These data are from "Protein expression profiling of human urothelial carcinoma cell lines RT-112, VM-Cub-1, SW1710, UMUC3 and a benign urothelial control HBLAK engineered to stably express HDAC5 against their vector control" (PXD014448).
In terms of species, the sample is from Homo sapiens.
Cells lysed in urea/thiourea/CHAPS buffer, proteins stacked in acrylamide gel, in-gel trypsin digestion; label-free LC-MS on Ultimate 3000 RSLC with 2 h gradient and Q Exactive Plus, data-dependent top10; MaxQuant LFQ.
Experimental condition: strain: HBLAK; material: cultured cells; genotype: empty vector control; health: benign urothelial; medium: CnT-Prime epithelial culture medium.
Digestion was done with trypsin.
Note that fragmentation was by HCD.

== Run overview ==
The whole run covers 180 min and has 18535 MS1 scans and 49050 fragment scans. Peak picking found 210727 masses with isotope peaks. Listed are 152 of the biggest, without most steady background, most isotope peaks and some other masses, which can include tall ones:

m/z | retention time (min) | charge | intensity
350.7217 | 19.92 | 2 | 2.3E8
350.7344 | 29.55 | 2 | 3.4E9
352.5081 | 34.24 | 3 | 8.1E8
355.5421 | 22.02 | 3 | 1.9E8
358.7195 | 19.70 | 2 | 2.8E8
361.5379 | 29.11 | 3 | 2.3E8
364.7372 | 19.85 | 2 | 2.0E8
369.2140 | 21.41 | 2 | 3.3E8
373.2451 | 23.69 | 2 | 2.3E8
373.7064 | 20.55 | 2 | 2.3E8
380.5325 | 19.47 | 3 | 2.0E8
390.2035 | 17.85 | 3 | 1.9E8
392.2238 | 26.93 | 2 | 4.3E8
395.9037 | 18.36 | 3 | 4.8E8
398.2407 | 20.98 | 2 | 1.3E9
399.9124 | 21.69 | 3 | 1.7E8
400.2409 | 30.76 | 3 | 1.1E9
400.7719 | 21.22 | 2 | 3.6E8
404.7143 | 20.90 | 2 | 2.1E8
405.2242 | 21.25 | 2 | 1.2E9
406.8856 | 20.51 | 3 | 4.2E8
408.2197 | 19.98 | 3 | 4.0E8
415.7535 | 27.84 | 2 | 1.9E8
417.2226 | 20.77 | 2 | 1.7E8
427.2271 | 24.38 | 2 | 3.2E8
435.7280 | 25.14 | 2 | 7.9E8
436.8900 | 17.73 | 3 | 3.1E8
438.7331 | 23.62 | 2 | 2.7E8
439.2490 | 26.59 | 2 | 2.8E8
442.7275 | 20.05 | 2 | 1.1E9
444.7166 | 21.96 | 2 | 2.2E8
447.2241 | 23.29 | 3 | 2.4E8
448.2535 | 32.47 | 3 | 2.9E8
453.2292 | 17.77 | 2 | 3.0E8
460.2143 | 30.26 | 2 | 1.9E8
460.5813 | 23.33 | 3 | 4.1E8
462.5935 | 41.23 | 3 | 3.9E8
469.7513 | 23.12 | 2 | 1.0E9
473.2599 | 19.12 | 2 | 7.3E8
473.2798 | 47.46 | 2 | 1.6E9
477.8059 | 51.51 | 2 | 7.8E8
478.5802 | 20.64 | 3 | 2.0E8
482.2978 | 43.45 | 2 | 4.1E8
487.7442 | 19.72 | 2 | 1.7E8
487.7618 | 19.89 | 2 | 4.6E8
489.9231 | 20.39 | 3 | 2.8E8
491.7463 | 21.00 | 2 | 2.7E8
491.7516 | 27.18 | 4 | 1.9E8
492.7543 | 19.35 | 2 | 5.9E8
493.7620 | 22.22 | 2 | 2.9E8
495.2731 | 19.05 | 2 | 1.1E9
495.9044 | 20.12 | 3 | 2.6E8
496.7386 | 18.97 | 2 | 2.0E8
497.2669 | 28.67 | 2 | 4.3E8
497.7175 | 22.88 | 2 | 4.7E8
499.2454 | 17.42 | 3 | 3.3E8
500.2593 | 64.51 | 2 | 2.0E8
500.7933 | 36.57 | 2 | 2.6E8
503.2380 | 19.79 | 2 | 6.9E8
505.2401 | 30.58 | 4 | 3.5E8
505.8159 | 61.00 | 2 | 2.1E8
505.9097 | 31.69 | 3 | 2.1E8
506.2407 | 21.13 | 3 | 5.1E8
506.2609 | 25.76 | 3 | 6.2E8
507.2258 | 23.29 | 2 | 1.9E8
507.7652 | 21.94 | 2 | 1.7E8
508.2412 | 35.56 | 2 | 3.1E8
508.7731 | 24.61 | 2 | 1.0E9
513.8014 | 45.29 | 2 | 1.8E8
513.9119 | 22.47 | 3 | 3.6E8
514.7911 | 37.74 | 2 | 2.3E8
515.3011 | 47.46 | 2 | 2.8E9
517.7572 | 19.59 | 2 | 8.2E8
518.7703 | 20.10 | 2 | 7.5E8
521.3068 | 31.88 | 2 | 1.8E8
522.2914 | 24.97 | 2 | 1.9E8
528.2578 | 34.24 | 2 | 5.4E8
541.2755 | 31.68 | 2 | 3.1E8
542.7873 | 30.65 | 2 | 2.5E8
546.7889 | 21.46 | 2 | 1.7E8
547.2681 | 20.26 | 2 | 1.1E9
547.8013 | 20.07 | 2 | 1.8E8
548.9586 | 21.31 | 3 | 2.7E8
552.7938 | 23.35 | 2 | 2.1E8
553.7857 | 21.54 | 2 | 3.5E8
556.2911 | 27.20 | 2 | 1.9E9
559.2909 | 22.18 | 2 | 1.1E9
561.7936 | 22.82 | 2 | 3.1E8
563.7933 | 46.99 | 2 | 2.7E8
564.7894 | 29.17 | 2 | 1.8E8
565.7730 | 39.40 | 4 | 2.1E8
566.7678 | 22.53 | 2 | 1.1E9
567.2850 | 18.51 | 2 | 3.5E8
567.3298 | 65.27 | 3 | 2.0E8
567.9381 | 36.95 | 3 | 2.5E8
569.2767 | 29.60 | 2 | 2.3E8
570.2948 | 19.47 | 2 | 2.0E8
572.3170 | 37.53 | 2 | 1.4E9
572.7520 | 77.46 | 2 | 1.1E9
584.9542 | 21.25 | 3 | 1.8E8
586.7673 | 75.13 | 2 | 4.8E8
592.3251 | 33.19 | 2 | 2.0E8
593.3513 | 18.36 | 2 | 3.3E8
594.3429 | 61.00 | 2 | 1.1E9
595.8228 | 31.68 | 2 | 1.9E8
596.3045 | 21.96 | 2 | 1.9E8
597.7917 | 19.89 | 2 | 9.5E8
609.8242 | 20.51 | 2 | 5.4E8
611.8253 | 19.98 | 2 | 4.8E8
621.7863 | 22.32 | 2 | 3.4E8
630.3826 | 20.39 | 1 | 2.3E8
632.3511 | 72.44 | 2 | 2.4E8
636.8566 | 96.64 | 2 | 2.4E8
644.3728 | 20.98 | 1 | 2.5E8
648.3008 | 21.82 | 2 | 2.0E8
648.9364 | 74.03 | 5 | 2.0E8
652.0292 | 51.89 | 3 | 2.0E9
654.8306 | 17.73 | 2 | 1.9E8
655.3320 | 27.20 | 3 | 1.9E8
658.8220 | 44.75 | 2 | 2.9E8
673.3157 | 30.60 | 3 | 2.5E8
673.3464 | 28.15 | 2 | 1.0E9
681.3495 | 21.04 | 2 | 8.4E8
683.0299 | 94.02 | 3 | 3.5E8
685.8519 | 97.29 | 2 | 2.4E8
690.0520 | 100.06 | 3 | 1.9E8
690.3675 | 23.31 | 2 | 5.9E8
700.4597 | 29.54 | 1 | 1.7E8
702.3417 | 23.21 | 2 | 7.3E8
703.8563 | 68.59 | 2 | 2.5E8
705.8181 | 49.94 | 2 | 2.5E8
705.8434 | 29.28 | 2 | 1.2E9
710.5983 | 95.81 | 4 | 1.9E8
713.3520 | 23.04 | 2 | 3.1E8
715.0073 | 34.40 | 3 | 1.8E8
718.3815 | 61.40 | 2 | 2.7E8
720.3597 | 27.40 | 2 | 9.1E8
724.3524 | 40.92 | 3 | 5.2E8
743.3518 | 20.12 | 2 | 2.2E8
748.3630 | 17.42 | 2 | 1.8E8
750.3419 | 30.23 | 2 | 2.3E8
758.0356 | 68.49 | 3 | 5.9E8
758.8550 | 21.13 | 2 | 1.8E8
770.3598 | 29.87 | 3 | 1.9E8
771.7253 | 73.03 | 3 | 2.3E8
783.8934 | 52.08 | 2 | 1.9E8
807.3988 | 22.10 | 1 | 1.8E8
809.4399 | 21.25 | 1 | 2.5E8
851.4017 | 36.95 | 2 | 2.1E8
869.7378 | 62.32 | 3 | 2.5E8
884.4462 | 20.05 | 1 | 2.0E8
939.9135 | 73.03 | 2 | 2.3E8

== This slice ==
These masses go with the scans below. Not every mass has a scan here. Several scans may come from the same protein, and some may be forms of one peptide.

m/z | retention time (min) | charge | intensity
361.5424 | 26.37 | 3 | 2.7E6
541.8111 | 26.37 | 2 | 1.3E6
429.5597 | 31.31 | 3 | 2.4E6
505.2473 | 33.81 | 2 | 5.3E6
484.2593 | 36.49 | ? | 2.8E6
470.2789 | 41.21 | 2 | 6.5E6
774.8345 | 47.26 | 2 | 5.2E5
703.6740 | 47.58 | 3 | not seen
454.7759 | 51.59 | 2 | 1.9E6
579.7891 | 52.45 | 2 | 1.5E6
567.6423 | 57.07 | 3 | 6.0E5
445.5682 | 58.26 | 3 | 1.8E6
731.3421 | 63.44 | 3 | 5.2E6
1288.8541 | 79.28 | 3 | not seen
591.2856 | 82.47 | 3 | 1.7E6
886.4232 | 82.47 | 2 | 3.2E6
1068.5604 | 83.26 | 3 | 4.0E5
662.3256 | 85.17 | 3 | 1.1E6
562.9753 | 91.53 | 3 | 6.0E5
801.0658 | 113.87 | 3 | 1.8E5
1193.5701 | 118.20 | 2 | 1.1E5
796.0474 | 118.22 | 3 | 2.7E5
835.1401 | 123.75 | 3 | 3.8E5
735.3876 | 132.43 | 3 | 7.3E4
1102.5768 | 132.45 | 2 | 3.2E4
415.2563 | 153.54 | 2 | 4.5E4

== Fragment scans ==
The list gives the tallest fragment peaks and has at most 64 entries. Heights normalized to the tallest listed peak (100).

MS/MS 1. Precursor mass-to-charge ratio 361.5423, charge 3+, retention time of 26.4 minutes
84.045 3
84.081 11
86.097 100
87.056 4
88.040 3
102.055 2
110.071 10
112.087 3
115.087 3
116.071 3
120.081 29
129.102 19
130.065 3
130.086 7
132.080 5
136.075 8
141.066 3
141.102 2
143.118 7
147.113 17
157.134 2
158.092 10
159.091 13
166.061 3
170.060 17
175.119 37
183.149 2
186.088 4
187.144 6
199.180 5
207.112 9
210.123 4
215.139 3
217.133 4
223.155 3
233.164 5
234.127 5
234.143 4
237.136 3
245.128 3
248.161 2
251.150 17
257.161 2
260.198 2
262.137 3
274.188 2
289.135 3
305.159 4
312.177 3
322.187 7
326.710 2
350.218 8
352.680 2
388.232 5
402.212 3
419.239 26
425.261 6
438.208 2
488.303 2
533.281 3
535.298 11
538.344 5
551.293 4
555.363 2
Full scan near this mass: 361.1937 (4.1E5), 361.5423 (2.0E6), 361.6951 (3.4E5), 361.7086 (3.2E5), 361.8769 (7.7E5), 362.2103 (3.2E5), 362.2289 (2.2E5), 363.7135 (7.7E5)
Interpretation: LHVSNIPFR (confidence 99%)
From: RNA binding protein fox-1 homolog 2 (RBFOX2, O43251) (or a close relative)
Annotated peaks:
84.045 3 none
84.081 11 none
86.097 100 imm(L/I)
87.056 4 imm(N)
88.040 3 none
102.055 2 none
110.071 10 imm(H)
112.087 3 imm(R-NH3)
115.087 3 none
116.071 3 none
120.081 29 imm(F)
129.102 19 none
130.065 3 none
130.086 7 none
132.080 5 none
136.075 8 none
141.066 3 none
141.102 2 none
143.118 7 none
147.113 17 none
157.134 2 none
158.092 10 y1-NH3
159.091 13 none
166.061 3 none
170.060 17 none
175.119 37 y1
183.149 2 none
186.088 4 none
187.144 6 none
199.180 5 none
207.112 9 none
210.123 4 y3++
215.139 3 none
217.133 4 int(PF-CO)
223.155 3 a2
233.164 5 none
234.127 5 none
234.143 4 none
237.136 3 int(HV)
245.128 3 int(PF)
248.161 2 none
251.150 17 b2
257.161 2 none
260.198 2 none
262.137 3 none
274.188 2 none
289.135 3 none
305.159 4 y2-NH3
312.177 3 none
322.187 7 y2
326.710 2 none
350.218 8 b3
352.680 2 none
388.232 5 none
402.212 3 y3-NH3
419.239 26 y3
425.261 6 none
438.208 2 int(HVSN)
488.303 2 none
533.281 3 b5-H2O
535.298 11 none
538.344 5 none
551.293 4 b5
555.363 2 none

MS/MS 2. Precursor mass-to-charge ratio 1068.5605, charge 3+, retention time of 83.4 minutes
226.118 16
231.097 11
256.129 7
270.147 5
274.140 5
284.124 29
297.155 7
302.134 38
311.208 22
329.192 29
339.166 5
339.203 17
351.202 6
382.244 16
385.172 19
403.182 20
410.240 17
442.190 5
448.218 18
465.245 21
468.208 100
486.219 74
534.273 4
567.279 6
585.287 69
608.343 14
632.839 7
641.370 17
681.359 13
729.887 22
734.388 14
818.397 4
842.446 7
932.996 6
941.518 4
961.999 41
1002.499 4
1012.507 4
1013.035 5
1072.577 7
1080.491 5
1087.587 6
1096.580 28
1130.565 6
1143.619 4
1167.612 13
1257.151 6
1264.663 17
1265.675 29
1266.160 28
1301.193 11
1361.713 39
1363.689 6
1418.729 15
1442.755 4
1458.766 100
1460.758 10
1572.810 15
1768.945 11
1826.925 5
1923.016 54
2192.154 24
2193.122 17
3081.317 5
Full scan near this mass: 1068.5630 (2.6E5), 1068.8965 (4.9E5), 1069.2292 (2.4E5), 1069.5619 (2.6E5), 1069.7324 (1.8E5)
Interpretation: (+42.01)-STATTVAPAGIPATPGPVNPPPPEVSNPSKPGR (confidence 99%)
From: Bromodomain-containing protein 3 (BRD3, Q15059)
Annotated peaks:
226.118 16 int(PAG)
231.097 11 b2
256.129 7 int(TPG)
270.147 5 int(PAT)
274.140 5 a3
284.124 29 b3-H2O
297.155 7 int(APAG)
302.134 38 b3
311.208 22 none
329.192 29 y3
339.166 5 none
339.203 17 int(VAPA)
351.202 6 int(PGPV)
382.244 16 none
385.172 19 b4-H2O
403.182 20 b4
410.240 17 int(PSKP)
442.190 5 none
448.218 18 none
465.245 21 int(PGPVN)
468.208 100 none
486.219 74 b5-H2O
534.273 4 none
567.279 6 none
585.287 69 b6-H2O
608.343 14 none
632.839 7 y12++
641.370 17 y6
681.359 13 y13++
729.887 22 y14++
734.388 14 none
818.397 4 none
842.446 7 y8
932.996 6 none
941.518 4 y9
961.999 41 y19++
1002.499 4 none
1012.507 4 none
1013.035 5 none
1072.577 7 none
1080.491 5 none
1087.587 6 none
1096.580 28 y22++
1130.565 6 none
1143.619 4 none
1167.612 13 y11
1257.151 6 y26-NH3++
1264.663 17 y12
1265.675 29 y26++
1266.160 28 none
1301.193 11 y27++
1361.713 39 y13
1363.689 6 none
1418.729 15 none
1442.755 4 y30-H2O++
1458.766 100 y14
1460.758 10 none
1572.810 15 y15
1768.945 11 y17
1826.925 5 none
1923.016 54 y19
2192.154 24 y22
2193.122 17 none
3081.317 5 none

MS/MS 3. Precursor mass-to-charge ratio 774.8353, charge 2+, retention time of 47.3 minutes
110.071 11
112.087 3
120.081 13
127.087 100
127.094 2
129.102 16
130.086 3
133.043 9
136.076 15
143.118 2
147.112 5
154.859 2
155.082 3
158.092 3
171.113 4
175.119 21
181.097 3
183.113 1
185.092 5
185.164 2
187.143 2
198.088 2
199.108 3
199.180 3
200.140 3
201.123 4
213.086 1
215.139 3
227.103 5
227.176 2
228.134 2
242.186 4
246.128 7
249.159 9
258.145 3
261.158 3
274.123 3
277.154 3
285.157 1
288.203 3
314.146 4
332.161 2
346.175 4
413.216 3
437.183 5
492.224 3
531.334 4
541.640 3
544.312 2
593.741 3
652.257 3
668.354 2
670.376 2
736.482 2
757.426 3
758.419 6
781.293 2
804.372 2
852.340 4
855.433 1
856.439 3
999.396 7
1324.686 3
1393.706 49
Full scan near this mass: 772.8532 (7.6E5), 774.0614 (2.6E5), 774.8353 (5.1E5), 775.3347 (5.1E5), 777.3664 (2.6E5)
Interpretation: LYC(+57.02)LFAEC(+57.02)C(+57.02)GQK (confidence 99%)
From: Torsin-1A (TOR1A, O14656)
Annotated peaks:
110.071 11 none
112.087 3 none
120.081 13 imm(F)
127.087 100 none
127.094 2 none
129.102 16 y1-H2O
130.086 3 y1-NH3
133.043 9 imm(C(cam))
136.076 15 imm(Y)
143.118 2 none
147.112 5 y1
154.859 2 none
155.082 3 none
158.092 3 none
171.113 4 none
175.119 21 none
181.097 3 none
183.113 1 none
185.092 5 none
185.164 2 none
187.143 2 none
198.088 2 none
199.108 3 none
199.180 3 none
200.140 3 none
201.123 4 none
213.086 1 none
215.139 3 none
227.103 5 none
227.176 2 none
228.134 2 none
242.186 4 none
246.128 7 none
249.159 9 a2
258.145 3 y2-NH3
261.158 3 none
274.123 3 none
277.154 3 b2
285.157 1 none
288.203 3 none
314.146 4 none
332.161 2 none
346.175 4 none
413.216 3 none
437.183 5 b3
492.224 3 y4
531.334 4 none
541.640 3 none
544.312 2 none
593.741 3 none
652.257 3 y5
668.354 2 none
670.376 2 none
736.482 2 none
757.426 3 none
758.419 6 none
781.293 2 y6
804.372 2 none
852.340 4 y7
855.433 1 none
856.439 3 none
999.396 7 y8
1324.686 3 none
1393.706 49 none

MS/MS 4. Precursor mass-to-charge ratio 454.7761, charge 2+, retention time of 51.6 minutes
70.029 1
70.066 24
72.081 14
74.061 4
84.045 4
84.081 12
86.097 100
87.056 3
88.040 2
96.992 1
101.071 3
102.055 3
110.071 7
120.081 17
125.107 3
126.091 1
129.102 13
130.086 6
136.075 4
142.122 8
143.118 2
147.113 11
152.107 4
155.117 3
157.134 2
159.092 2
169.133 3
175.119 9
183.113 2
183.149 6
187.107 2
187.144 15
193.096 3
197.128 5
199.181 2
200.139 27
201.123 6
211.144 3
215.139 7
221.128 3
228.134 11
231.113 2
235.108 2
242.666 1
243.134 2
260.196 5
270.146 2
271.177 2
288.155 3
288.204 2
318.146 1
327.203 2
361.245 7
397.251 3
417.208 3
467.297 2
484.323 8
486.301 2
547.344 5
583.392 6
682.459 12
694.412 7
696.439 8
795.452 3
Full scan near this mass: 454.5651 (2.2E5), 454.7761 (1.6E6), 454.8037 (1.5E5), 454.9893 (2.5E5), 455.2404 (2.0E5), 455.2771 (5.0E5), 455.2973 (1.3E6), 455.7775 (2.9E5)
Interpretation: LTFSVTLK (confidence 99%)
From: Integrin alpha-2 (ITGA2, P17301)
Annotated peaks:
70.029 1 none
70.066 24 none
72.081 14 imm(V)
74.061 4 imm(T)
84.045 4 none
84.081 12 imm(K-NH3)
86.097 100 imm(L/I)
87.056 3 none
88.040 2 none
96.992 1 none
101.071 3 none
102.055 3 none
110.071 7 none
120.081 17 imm(F)
125.107 3 none
126.091 1 none
129.102 13 y1-H2O
130.086 6 y1-NH3
136.075 4 none
142.122 8 none
143.118 2 none
147.113 11 y1
152.107 4 none
155.117 3 none
157.134 2 none
159.092 2 none
169.133 3 none
175.119 9 none
183.113 2 int(VT-H2O)
183.149 6 none
187.107 2 int(SV)
187.144 15 a2
193.096 3 none
197.128 5 b2-H2O
199.181 2 none
200.139 27 none
201.123 6 int(VT)
211.144 3 none
215.139 7 b2
221.128 3 none
228.134 11 none
231.113 2 none
235.108 2 int(FS)
242.666 1 none
243.134 2 none
260.196 5 y2
270.146 2 int(SVT-H2O)
271.177 2 none
288.155 3 int(SVT)
288.204 2 none
318.146 1 none
327.203 2 none
361.245 7 y3
397.251 3 none
417.208 3 none
467.297 2 none
484.323 8 none
486.301 2 none
547.344 5 y5
583.392 6 none
682.459 12 none
694.412 7 y6
696.439 8 none
795.452 3 y7

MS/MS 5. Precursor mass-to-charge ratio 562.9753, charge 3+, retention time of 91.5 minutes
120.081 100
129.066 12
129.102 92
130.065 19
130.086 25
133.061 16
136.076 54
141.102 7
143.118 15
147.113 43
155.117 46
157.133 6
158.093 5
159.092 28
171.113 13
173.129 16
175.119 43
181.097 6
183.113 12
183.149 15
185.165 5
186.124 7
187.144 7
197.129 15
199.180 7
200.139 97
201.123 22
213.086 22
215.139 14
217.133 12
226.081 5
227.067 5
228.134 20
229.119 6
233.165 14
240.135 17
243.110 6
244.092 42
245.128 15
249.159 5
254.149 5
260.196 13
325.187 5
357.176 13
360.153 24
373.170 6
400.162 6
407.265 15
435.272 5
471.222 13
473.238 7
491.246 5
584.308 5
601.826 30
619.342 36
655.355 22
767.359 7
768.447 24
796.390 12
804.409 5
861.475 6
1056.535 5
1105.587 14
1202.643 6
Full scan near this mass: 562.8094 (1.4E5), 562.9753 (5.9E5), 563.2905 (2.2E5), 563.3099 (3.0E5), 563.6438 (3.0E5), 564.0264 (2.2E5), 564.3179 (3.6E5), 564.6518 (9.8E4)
Interpretation: (+57.02)-GIEKPPFELPDFIK (confidence 75%)
From: Splicing factor 3B subunit 2 (SF3B2, Q13435), if the peptide is right
Annotated peaks:
120.081 100 imm(F)
129.066 12 none
129.102 92 y1-H2O
130.065 19 none
130.086 25 y1-NH3
133.061 16 none
136.076 54 none
141.102 7 none
143.118 15 none
147.113 43 y1
155.117 46 none
157.133 6 none
158.093 5 none
159.092 28 none
171.113 13 none
173.129 16 none
175.119 43 none
181.097 6 none
183.113 12 none
183.149 15 none
185.165 5 none
186.124 7 none
187.144 7 none
197.129 15 none
199.180 7 none
200.139 97 a2
201.123 22 none
213.086 22 none
215.139 14 none
217.133 12 none
226.081 5 none
227.067 5 none
228.134 20 b2
229.119 6 none
233.165 14 none
240.135 17 none
243.110 6 none
244.092 42 none
245.128 15 none
249.159 5 none
254.149 5 none
260.196 13 y2
325.187 5 none
357.176 13 b3
360.153 24 int(PDF)
373.170 6 none
400.162 6 none
407.265 15 y3
435.272 5 none
471.222 13 int(PPFE)
473.238 7 int(LPDF)
491.246 5 none
584.308 5 int(PPFEL)
601.826 30 y10++
619.342 36 y5
655.355 22 none
767.359 7 none
768.447 24 none
796.390 12 none
804.409 5 none
861.475 6 y7
1056.535 5 none
1105.587 14 y9
1202.643 6 y10

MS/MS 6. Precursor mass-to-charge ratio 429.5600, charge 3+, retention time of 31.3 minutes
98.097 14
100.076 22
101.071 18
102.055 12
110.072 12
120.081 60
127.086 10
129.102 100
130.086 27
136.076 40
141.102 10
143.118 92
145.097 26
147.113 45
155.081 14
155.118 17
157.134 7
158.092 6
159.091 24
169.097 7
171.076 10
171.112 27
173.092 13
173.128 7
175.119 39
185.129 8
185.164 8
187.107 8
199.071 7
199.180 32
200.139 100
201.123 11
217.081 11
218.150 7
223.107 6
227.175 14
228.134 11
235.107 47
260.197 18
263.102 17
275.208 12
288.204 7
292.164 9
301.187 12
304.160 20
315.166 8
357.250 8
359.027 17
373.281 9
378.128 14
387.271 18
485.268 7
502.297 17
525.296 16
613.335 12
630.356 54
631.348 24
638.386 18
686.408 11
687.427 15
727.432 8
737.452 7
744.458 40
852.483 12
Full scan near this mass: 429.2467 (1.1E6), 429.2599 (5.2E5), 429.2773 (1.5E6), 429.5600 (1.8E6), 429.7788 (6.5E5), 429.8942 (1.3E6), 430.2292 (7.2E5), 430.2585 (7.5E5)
Interpretation: ATDFDVLSYKK (confidence 99%)
From: Phosphatidylinositol-3-phosphatase SAC1 (SACM1L, Q9NTJ5)
Annotated peaks:
98.097 14 none
100.076 22 none
101.071 18 none
102.055 12 none
110.072 12 none
120.081 60 imm(F)
127.086 10 none
129.102 100 y1-H2O
130.086 27 y1-NH3
136.076 40 imm(Y)
141.102 10 none
143.118 92 none
145.097 26 a2
147.113 45 y1
155.081 14 b2-H2O
155.118 17 none
157.134 7 none
158.092 6 none
159.091 24 none
169.097 7 none
171.076 10 none
171.112 27 none
173.092 13 b2
173.128 7 none
175.119 39 none
185.129 8 none
185.164 8 none
187.107 8 none
199.071 7 none
199.180 32 none
200.139 100 none
201.123 11 none
217.081 11 none
218.150 7 none
223.107 6 none
227.175 14 none
228.134 11 none
235.107 47 none
260.197 18 none
263.102 17 none
275.208 12 y2
288.204 7 none
292.164 9 none
301.187 12 none
304.160 20 none
315.166 8 none
357.250 8 none
359.027 17 none
373.281 9 none
378.128 14 int(DFD)
387.271 18 none
485.268 7 none
502.297 17 none
525.296 16 y4
613.335 12 none
630.356 54 none
631.348 24 none
638.386 18 y5
686.408 11 none
687.427 15 none
727.432 8 none
737.452 7 y6
744.458 40 none
852.483 12 y7

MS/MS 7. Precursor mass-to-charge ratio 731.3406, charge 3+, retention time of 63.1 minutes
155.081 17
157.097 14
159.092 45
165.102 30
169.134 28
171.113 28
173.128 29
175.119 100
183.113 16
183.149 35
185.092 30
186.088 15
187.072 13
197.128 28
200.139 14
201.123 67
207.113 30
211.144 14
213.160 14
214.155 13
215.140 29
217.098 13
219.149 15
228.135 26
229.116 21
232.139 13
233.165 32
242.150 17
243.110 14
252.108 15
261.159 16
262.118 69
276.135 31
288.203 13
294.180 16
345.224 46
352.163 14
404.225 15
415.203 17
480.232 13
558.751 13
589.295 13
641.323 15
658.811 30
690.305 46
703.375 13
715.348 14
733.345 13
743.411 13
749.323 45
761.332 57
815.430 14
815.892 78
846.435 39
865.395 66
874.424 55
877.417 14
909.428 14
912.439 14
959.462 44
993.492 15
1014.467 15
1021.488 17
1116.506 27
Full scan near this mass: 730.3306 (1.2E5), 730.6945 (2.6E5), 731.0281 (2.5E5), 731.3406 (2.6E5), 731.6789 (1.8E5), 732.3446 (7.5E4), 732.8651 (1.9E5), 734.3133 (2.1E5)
Interpretation: FNNWGGSLSLGH(+57.02)PFGATGC(+57.02)R (confidence 40%)
From: Trifunctional enzyme subunit beta, mitochondrial (HADHB, P55084), if the peptide is right
Annotated peaks:
155.081 17 none
157.097 14 none
159.092 45 imm(W)
165.102 30 none
169.134 28 none
171.113 28 none
173.128 29 none
175.119 100 y1
183.113 16 none
183.149 35 none
185.092 30 none
186.088 15 none
187.072 13 none
197.128 28 none
200.139 14 none
201.123 67 none
207.113 30 none
211.144 14 none
213.160 14 none
214.155 13 none
215.140 29 none
217.098 13 none
219.149 15 none
228.135 26 none
229.116 21 none
232.139 13 none
233.165 32 none
242.150 17 none
243.110 14 none
252.108 15 none
261.159 16 none
262.118 69 b2
276.135 31 int(FGA)
288.203 13 none
294.180 16 none
345.224 46 none
352.163 14 none
404.225 15 none
415.203 17 none
480.232 13 none
558.751 13 y10++
589.295 13 none
641.323 15 none
658.811 30 y12++
690.305 46 none
703.375 13 none
715.348 14 y13++
733.345 13 none
743.411 13 none
749.323 45 none
761.332 57 none
815.430 14 none
815.892 78 y16++
846.435 39 none
865.395 66 y8
874.424 55 none
877.417 14 none
909.428 14 none
912.439 14 none
959.462 44 none
993.492 15 none
1014.467 15 y19-NH3++
1021.488 17 none
1116.506 27 y10

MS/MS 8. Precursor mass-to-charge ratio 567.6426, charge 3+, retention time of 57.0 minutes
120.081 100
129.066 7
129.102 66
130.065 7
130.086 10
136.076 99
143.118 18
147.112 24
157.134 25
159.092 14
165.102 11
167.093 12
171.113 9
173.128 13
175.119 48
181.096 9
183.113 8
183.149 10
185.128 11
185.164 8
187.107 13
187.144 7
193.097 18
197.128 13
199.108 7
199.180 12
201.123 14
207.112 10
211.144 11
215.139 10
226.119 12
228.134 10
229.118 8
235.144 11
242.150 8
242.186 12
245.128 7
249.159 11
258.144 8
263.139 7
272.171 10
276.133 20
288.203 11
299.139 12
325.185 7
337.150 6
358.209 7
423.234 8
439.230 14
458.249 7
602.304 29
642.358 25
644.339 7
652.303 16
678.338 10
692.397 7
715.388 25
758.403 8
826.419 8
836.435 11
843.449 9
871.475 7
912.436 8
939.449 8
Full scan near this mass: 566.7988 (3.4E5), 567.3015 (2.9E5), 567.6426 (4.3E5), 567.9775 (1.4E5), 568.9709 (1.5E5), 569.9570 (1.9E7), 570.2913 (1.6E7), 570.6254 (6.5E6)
Interpretation: ALYYLQIH(+57.02)PQELR (confidence 30%) / (+57.02)-ALYYLQIHPQELR (confidence 10%)
The site of the modification is ambiguous.
From: DNA damage-binding protein 1 (DDB1, Q16531), if the peptide is right
Annotated peaks for the first candidate:
120.081 100 none
129.066 7 none
129.102 66 none
130.065 7 none
130.086 10 none
136.076 99 imm(Y)
143.118 18 none
147.112 24 none
157.134 25 a2
159.092 14 none
165.102 11 none
167.093 12 none
171.113 9 none
173.128 13 none
175.119 48 y1
181.096 9 none
183.113 8 none
183.149 10 none
185.128 11 b2
185.164 8 none
187.107 13 none
187.144 7 none
193.097 18 none
197.128 13 none
199.108 7 none
199.180 12 none
201.123 14 none
207.112 10 none
211.144 11 none
215.139 10 none
226.119 12 none
228.134 10 none
229.118 8 none
235.144 11 none
242.150 8 none
242.186 12 none
245.128 7 none
249.159 11 none
258.144 8 none
263.139 7 none
272.171 10 none
276.133 20 none
288.203 11 y2
299.139 12 none
325.185 7 none
337.150 6 none
358.209 7 none
423.234 8 none
439.230 14 none
458.249 7 none
602.304 29 none
642.358 25 y5
644.339 7 none
652.303 16 none
678.338 10 none
692.397 7 none
715.388 25 none
758.403 8 none
826.419 8 none
836.435 11 y6
843.449 9 none
871.475 7 none
912.436 8 none
939.449 8 none

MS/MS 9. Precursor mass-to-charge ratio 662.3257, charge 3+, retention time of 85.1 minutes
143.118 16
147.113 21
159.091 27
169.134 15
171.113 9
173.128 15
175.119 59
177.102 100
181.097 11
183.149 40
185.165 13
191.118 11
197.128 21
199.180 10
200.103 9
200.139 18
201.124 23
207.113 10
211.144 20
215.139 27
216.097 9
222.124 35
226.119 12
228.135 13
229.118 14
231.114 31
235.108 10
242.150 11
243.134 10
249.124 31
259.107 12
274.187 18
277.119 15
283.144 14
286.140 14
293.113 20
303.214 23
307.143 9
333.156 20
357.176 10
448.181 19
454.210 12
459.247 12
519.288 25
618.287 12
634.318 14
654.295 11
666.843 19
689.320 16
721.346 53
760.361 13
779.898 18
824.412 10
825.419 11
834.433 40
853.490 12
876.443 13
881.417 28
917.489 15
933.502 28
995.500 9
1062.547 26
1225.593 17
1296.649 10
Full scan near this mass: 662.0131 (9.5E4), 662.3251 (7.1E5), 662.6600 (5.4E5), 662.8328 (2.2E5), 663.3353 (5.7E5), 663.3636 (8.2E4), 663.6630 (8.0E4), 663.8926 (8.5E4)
Interpretation: (+57.02)-FQDLGAAYEVLSDSEKR (confidence 75%)
From: DnaJ homolog subfamily B member 11 (DNAJB11, Q9UBS4), if the peptide is right
Annotated peaks:
143.118 16 none
147.113 21 none
159.091 27 none
169.134 15 none
171.113 9 none
173.128 15 none
175.119 59 y1
177.102 100 a1
181.097 11 none
183.149 40 none
185.165 13 none
191.118 11 none
197.128 21 none
199.180 10 none
200.103 9 int(GAA)
200.139 18 none
201.124 23 none
207.113 10 none
211.144 20 none
215.139 27 none
216.097 9 none
222.124 35 none
226.119 12 none
228.135 13 none
229.118 14 none
231.114 31 none
235.108 10 none
242.150 11 int(LGA)
243.134 10 none
249.124 31 none
259.107 12 none
274.187 18 none
277.119 15 none
283.144 14 none
286.140 14 int(DLG)
293.113 20 none
303.214 23 y2
307.143 9 none
333.156 20 b2
357.176 10 int(QDL)
448.181 19 b3
454.210 12 none
459.247 12 none
519.288 25 y4
618.287 12 b5
634.318 14 y5
654.295 11 none
666.843 19 none
689.320 16 b6
721.346 53 y6
760.361 13 b7
779.898 18 none
824.412 10 none
825.419 11 none
834.433 40 y7
853.490 12 none
876.443 13 none
881.417 28 none
917.489 15 none
933.502 28 y8
995.500 9 none
1062.547 26 y9
1225.593 17 y10
1296.649 10 y11

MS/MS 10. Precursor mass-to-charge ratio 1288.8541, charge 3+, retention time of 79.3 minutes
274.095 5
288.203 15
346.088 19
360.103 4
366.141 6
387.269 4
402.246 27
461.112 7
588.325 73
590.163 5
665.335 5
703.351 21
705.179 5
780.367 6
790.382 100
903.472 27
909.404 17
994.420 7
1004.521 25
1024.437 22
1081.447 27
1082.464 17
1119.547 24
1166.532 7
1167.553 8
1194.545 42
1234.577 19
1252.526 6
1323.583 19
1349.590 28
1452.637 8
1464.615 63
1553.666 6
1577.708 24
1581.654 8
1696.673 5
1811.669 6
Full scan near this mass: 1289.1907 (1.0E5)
Interpretation: none found

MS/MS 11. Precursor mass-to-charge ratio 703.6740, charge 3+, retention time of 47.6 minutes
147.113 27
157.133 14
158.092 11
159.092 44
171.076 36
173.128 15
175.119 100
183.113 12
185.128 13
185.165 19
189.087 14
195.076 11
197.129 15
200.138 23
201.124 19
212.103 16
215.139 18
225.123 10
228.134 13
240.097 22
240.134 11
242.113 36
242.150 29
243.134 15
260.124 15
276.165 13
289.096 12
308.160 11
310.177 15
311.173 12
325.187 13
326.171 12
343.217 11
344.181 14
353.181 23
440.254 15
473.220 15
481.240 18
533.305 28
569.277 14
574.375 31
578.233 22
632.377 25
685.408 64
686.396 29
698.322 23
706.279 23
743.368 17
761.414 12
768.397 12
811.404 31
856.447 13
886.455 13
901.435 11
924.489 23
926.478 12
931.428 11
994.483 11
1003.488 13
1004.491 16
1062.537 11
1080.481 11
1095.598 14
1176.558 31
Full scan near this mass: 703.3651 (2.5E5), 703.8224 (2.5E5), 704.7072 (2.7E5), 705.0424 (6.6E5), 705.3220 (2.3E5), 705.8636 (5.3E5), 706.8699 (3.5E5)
Interpretation: TSALSDETKNN(+0.98)WEVSALSR (confidence 75%) / TSALSDETKN(+0.98)NWEVSALSR (confidence 20%)
The site of the modification is ambiguous.
From: DNA-dependent protein kinase catalytic subunit (PRKDC, P78527)
Annotated peaks for the first candidate:
147.113 27 none
157.133 14 none
158.092 11 y1-NH3
159.092 44 imm(W)
171.076 36 b2-H2O
173.128 15 none
175.119 100 y1
183.113 12 none
185.128 13 none
185.165 19 none
189.087 14 b2
195.076 11 none
197.129 15 none
200.138 23 none
201.124 19 none
212.103 16 none
215.139 18 none
225.123 10 none
228.134 13 none
240.097 22 none
240.134 11 none
242.113 36 b3-H2O
242.150 29 none
243.134 15 none
260.124 15 b3
276.165 13 none
289.096 12 none
308.160 11 none
310.177 15 none
311.173 12 none
325.187 13 none
326.171 12 none
343.217 11 none
344.181 14 none
353.181 23 none
440.254 15 none
473.220 15 none
481.240 18 none
533.305 28 y5
569.277 14 none
574.375 31 none
578.233 22 none
632.377 25 y6
685.408 64 none
686.396 29 none
698.322 23 none
706.279 23 none
743.368 17 none
761.414 12 y7
768.397 12 none
811.404 31 none
856.447 13 none
886.455 13 none
901.435 11 none
924.489 23 none
926.478 12 none
931.428 11 none
994.483 11 none
1003.488 13 none
1004.491 16 y18++
1062.537 11 none
1080.481 11 none
1095.598 14 none
1176.558 31 y10

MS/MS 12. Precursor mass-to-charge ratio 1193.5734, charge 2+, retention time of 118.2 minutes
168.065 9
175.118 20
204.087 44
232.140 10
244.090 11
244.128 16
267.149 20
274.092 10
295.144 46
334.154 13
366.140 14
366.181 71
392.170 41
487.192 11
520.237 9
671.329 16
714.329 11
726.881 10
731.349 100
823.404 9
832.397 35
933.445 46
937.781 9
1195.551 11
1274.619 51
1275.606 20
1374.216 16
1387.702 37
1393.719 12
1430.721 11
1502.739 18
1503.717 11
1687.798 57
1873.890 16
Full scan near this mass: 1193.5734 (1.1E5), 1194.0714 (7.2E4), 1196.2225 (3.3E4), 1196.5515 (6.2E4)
Interpretation: FFAFWGQDINNLTTPLEC(+57.02)GR (confidence 99%)
From: Pyruvate dehydrogenase phosphatase regulatory subunit, mitochondrial (PDPR, Q8NCN5)
Annotated peaks:
168.065 9 none
175.118 20 y1
204.087 44 none
232.140 10 y2
244.090 11 int(QD)
244.128 16 none
267.149 20 a2
274.092 10 none
295.144 46 b2
334.154 13 int(FW)
366.140 14 none
366.181 71 b3
392.170 41 y3
487.192 11 int(WGQD)
520.237 9 none
671.329 16 none
714.329 11 y6-NH3
726.881 10 none
731.349 100 y6
823.404 9 none
832.397 35 y7
933.445 46 y8
937.781 9 none
1195.551 11 none
1274.619 51 y11
1275.606 20 none
1374.216 16 none
1387.702 37 y12
1393.719 12 none
1430.721 11 none
1502.739 18 y13
1503.717 11 none
1687.798 57 y15
1873.890 16 y16

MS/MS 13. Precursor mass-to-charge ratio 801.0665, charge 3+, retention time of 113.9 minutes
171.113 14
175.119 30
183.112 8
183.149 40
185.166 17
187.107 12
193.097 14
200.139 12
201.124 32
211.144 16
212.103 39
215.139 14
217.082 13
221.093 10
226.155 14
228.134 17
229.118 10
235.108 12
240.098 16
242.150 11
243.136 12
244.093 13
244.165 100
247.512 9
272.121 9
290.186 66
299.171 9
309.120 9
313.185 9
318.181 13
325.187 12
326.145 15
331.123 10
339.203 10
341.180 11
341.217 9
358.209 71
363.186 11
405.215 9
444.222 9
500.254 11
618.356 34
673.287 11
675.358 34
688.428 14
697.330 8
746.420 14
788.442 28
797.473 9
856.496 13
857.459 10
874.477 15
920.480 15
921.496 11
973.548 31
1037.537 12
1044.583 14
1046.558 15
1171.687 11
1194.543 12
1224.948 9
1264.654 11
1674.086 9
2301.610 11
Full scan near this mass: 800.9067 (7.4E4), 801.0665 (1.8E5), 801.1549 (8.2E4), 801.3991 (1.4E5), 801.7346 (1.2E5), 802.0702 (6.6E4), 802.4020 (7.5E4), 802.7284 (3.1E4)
Interpretation: (+57.02)-IFSGPSSEQFGYAVQQFINPK (confidence 90%)
From: Integrin alpha-2 (ITGA2, P17301)
Annotated peaks:
171.113 14 b1
175.119 30 none
183.112 8 none
183.149 40 none
185.166 17 none
187.107 12 none
193.097 14 none
200.139 12 none
201.124 32 none
211.144 16 none
212.103 39 none
215.139 14 none
217.082 13 none
221.093 10 none
226.155 14 y2-H2O
228.134 17 none
229.118 10 none
235.108 12 none
240.098 16 none
242.150 11 none
243.136 12 none
244.093 13 none
244.165 100 y2
247.512 9 none
272.121 9 none
290.186 66 a2
299.171 9 int(AVQ)
309.120 9 none
313.185 9 none
318.181 13 b2
325.187 12 int(INP)
326.145 15 none
331.123 10 none
339.203 10 none
341.180 11 y3-NH3
341.217 9 none
358.209 71 y3
363.186 11 none
405.215 9 b3
444.222 9 b4-H2O
500.254 11 none
618.356 34 y5
673.287 11 none
675.358 34 none
688.428 14 none
697.330 8 none
746.420 14 y6
788.442 28 none
797.473 9 none
856.496 13 none
857.459 10 y7-NH3
874.477 15 y7
920.480 15 none
921.496 11 none
973.548 31 y8
1037.537 12 none
1044.583 14 y9
1046.558 15 none
1171.687 11 none
1194.543 12 b11
1224.948 9 none
1264.654 11 none
1674.086 9 none
2301.610 11 none

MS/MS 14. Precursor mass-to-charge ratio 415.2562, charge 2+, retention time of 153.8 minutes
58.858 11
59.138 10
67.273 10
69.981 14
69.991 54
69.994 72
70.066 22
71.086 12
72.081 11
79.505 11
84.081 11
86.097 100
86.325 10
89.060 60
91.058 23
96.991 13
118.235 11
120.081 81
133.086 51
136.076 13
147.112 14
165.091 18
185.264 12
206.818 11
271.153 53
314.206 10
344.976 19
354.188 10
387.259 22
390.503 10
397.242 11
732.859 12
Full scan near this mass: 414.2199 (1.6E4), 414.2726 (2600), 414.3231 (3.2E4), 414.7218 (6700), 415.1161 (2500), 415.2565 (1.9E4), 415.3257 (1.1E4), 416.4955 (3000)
Interpretation: no confident match

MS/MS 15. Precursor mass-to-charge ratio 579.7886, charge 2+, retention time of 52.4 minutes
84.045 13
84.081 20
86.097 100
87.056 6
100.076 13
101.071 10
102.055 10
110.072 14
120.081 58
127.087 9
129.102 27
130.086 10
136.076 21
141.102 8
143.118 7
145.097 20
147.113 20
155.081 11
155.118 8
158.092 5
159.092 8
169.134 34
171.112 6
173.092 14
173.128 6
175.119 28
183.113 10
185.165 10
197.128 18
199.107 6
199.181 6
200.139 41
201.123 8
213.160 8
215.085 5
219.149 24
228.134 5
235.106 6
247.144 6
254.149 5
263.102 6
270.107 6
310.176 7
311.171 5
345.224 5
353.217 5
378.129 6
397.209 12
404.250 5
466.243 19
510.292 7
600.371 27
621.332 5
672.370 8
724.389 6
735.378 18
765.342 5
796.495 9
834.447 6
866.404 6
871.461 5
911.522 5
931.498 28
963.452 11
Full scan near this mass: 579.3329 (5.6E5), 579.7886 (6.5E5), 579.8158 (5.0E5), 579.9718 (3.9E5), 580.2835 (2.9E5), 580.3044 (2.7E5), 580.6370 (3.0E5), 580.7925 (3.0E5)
Compared with scan 6, the neutral mass is about 128.10 Da lighter. The peaks in common include that scan's b2 and y1. Shifted by that mass: that scan's y4 to 397.209 (y3 here), y5 to 510.292 (y4 here), y7 to 724.389 (y6 here).
Interpretation: ATDFDVLSYK (confidence 99%)
From: Phosphatidylinositol-3-phosphatase SAC1 (SACM1L, Q9NTJ5)
Annotated peaks:
84.045 13 none
84.081 20 imm(K-NH3)
86.097 100 imm(L/I)
87.056 6 none
100.076 13 none
101.071 10 none
102.055 10 none
110.072 14 none
120.081 58 imm(F)
127.087 9 none
129.102 27 y1-H2O
130.086 10 y1-NH3
136.076 21 imm(Y)
141.102 8 none
143.118 7 none
145.097 20 a2
147.113 20 y1
155.081 11 b2-H2O
155.118 8 none
158.092 5 none
159.092 8 none
169.134 34 none
171.112 6 none
173.092 14 b2
173.128 6 none
175.119 28 none
183.113 10 none
185.165 10 none
197.128 18 none
199.107 6 none
199.181 6 none
200.139 41 none
201.123 8 none
213.160 8 none
215.085 5 none
219.149 24 none
228.134 5 none
235.106 6 none
247.144 6 none
254.149 5 none
263.102 6 none
270.107 6 b3-H2O
310.176 7 y2
311.171 5 none
345.224 5 none
353.217 5 none
378.129 6 int(DFD)
397.209 12 y3
404.250 5 none
466.243 19 none
510.292 7 y4
600.371 27 none
621.332 5 none
672.370 8 none
724.389 6 y6
735.378 18 none
765.342 5 none
796.495 9 none
834.447 6 none
866.404 6 none
871.461 5 y7
911.522 5 none
931.498 28 none
963.452 11 none

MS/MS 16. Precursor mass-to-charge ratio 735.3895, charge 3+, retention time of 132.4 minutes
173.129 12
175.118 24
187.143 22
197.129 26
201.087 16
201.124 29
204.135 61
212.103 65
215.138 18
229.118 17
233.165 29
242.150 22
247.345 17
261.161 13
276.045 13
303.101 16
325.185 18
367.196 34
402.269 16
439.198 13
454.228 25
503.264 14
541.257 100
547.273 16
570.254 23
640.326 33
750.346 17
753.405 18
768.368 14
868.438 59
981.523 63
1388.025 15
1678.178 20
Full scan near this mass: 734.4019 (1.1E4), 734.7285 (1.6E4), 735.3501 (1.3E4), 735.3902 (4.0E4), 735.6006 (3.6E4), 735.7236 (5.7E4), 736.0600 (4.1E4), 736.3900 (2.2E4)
Interpretation: QLESFYIQTLLDIVSSYGK (confidence 99%)
From: Beta-hexosaminidase subunit alpha (HEXA, P06865)
Annotated peaks:
173.129 12 none
175.118 24 none
187.143 22 int(TL-CO)
197.129 26 int(TL-H2O)
201.087 16 none
201.124 29 int(LD-CO)
204.135 61 y2
212.103 65 none
215.138 18 int(TL)
229.118 17 int(LD)
233.165 29 none
242.150 22 b2
247.345 17 none
261.161 13 none
276.045 13 none
303.101 16 none
325.185 18 none
367.196 34 y3
402.269 16 none
439.198 13 none
454.228 25 y4
503.264 14 none
541.257 100 y5
547.273 16 none
570.254 23 none
640.326 33 y6
750.346 17 b6-H2O
753.405 18 y7
768.368 14 b6
868.438 59 y8
981.523 63 y9
1388.025 15 none
1678.178 20 none

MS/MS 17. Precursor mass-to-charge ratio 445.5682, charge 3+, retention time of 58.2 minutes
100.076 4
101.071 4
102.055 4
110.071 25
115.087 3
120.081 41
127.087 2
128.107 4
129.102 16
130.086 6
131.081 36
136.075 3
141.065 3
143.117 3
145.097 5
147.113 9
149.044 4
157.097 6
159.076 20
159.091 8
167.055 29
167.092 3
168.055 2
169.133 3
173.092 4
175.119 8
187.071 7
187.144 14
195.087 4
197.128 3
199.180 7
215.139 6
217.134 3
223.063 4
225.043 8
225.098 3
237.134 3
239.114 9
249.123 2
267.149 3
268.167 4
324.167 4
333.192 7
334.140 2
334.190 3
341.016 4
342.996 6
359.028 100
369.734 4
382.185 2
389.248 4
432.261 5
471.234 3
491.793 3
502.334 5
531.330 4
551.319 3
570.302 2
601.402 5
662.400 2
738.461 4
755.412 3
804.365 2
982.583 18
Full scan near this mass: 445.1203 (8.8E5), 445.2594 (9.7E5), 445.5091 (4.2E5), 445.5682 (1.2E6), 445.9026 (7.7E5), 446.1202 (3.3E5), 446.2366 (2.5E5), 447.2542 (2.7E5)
Interpretation: VGEFFSHVVWK (confidence 99%)
From: Phosphatidylinositol-3-phosphatase SAC1 (SACM1L, Q9NTJ5)
Annotated peaks:
100.076 4 none
101.071 4 none
102.055 4 imm(E)
110.071 25 imm(H)
115.087 3 none
120.081 41 imm(F)
127.087 2 none
128.107 4 none
129.102 16 a2
130.086 6 y1-NH3
131.081 36 none
136.075 3 none
141.065 3 none
143.117 3 none
145.097 5 none
147.113 9 y1
149.044 4 none
157.097 6 b2
159.076 20 none
159.091 8 imm(W)
167.055 29 none
167.092 3 none
168.055 2 none
169.133 3 none
173.092 4 none
175.119 8 none
187.071 7 none
187.144 14 none
195.087 4 none
197.128 3 none
199.180 7 none
215.139 6 none
217.134 3 none
223.063 4 none
225.043 8 none
225.098 3 none
237.134 3 none
239.114 9 none
249.123 2 none
267.149 3 none
268.167 4 none
324.167 4 int(SHV)
333.192 7 y2
334.140 2 int(GEF)
334.190 3 none
341.016 4 none
342.996 6 none
359.028 100 none
369.734 4 none
382.185 2 none
389.248 4 none
432.261 5 y3
471.234 3 int(FSHV)
491.793 3 none
502.334 5 none
531.330 4 y4
551.319 3 none
570.302 2 none
601.402 5 none
662.400 2 none
738.461 4 none
755.412 3 y6
804.365 2 b7
982.583 18 none

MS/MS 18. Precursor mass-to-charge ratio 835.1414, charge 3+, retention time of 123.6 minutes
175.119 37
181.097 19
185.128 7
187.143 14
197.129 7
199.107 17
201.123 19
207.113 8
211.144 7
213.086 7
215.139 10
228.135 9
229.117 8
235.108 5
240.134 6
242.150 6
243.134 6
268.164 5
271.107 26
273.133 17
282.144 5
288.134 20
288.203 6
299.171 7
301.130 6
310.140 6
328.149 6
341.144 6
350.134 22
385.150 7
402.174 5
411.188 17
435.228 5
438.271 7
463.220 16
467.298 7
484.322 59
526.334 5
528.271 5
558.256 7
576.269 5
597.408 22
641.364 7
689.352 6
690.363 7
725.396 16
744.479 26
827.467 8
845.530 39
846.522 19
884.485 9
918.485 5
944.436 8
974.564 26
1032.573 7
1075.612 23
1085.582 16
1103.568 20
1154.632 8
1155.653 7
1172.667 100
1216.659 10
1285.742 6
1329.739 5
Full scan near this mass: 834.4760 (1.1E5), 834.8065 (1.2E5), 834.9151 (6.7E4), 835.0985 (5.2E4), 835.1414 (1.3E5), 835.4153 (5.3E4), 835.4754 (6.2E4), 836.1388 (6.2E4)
Interpretation: no confident match

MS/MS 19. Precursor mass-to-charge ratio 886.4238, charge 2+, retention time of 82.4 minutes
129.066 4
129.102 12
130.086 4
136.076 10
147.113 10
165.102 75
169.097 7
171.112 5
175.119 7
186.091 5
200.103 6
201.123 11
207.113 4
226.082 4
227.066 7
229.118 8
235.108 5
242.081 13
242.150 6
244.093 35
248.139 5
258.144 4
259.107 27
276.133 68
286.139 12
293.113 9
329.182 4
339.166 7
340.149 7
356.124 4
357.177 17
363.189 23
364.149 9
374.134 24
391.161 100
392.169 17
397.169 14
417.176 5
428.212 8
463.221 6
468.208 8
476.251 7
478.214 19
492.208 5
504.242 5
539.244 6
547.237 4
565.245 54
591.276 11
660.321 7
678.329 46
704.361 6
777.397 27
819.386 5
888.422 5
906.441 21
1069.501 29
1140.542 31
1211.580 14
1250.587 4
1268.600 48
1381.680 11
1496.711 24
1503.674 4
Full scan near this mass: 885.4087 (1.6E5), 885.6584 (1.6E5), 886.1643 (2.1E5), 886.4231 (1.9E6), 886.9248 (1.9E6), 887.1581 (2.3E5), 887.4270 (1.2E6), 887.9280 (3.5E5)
Interpretation: FQDLGAAYEVLSDSEK (confidence 99%)
From: DnaJ homolog subfamily B member 11 (DNAJB11, Q9UBS4)
Annotated peaks:
129.066 4 int(GA)
129.102 12 y1-H2O
130.086 4 y1-NH3
136.076 10 imm(Y)
147.113 10 y1
165.102 75 none
169.097 7 none
171.112 5 int(LG)
175.119 7 none
186.091 5 none
200.103 6 int(GAA)
201.123 11 int(LS)
207.113 4 int(AY-CO)
226.082 4 none
227.066 7 none
229.118 8 int(DL)
235.108 5 int(AY)
242.081 13 none
242.150 6 int(LGA)
244.093 35 int(QD)
248.139 5 a2
258.144 4 y2-H2O
259.107 27 b2-NH3
276.133 68 b2
286.139 12 int(DLG)
293.113 9 int(YE)
329.182 4 none
339.166 7 none
340.149 7 none
356.124 4 none
357.177 17 int(QDL)
363.189 23 y3
364.149 9 int(AYE)
374.134 24 b3-NH3
391.161 100 b3
392.169 17 none
397.169 14 none
417.176 5 none
428.212 8 none
463.221 6 int(AYEV)
468.208 8 none
476.251 7 a4
478.214 19 y4
492.208 5 none
504.242 5 b4
539.244 6 none
547.237 4 y5-H2O
565.245 54 y5
591.276 11 none
660.321 7 y6-H2O
678.329 46 y6
704.361 6 none
777.397 27 y7
819.386 5 none
888.422 5 y8-H2O
906.441 21 y8
1069.501 29 y9
1140.542 31 y10
1211.580 14 y11
1250.587 4 y12-H2O
1268.600 48 y12
1381.680 11 y13
1496.711 24 none
1503.674 4 none

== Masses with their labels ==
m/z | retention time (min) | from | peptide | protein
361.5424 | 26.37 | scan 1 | LHVSNIPFR | RBFOX2 (or a close relative)
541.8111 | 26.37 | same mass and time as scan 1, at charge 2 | LHVSNIPFR | RBFOX2 (or a close relative)
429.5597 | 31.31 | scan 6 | ATDFDVLSYKK | SACM1L
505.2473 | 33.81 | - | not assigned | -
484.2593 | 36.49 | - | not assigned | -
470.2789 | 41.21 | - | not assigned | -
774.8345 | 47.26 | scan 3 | LYC(+57.02)LFAEC(+57.02)C(+57.02)GQK | TOR1A
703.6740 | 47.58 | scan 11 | TSALSDETKNN(+0.98)WEVSALSR (site uncertain) | PRKDC
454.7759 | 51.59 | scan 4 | LTFSVTLK | ITGA2
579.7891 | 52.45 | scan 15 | ATDFDVLSYK | SACM1L
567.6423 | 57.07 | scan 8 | ALYYLQIH(+57.02)PQELR (only a guess) | DDB1, if the peptide is right
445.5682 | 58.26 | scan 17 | VGEFFSHVVWK | SACM1L
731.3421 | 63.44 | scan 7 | FNNWGGSLSLGH(+57.02)PFGATGC(+57.02)R (only a guess) | HADHB, if the peptide is right
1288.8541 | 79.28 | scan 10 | not assigned | -
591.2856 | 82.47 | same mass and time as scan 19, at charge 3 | FQDLGAAYEVLSDSEK | DNAJB11
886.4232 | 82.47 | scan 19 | FQDLGAAYEVLSDSEK | DNAJB11
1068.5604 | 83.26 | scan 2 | (+42.01)-STATTVAPAGIPATPGPVNPPPPEVSNPSKPGR | BRD3
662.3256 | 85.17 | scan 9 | (+57.02)-FQDLGAAYEVLSDSEKR (uncertain) | DNAJB11, if the peptide is right
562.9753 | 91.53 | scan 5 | (+57.02)-GIEKPPFELPDFIK (uncertain) | SF3B2, if the peptide is right
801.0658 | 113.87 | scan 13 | (+57.02)-IFSGPSSEQFGYAVQQFINPK | ITGA2
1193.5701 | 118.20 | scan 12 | FFAFWGQDINNLTTPLEC(+57.02)GR | PDPR
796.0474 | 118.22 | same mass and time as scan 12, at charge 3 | FFAFWGQDINNLTTPLEC(+57.02)GR | PDPR
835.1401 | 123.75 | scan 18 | not assigned | -
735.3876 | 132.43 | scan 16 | QLESFYIQTLLDIVSSYGK | HEXA
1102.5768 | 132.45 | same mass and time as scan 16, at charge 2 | QLESFYIQTLLDIVSSYGK | HEXA
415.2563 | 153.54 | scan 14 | not assigned | -

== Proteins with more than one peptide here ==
- Scans 4 and 13: 2 peptides of Integrin alpha-2 (ITGA2, P17301). These scans cover residues 39-59 and 823-830 of its 1181 residues.
- Scans 6, 15 and 17: 3 peptides of Phosphatidylinositol-3-phosphatase SAC1 (SACM1L, Q9NTJ5). These scans cover residues 81-102 of its 587 residues.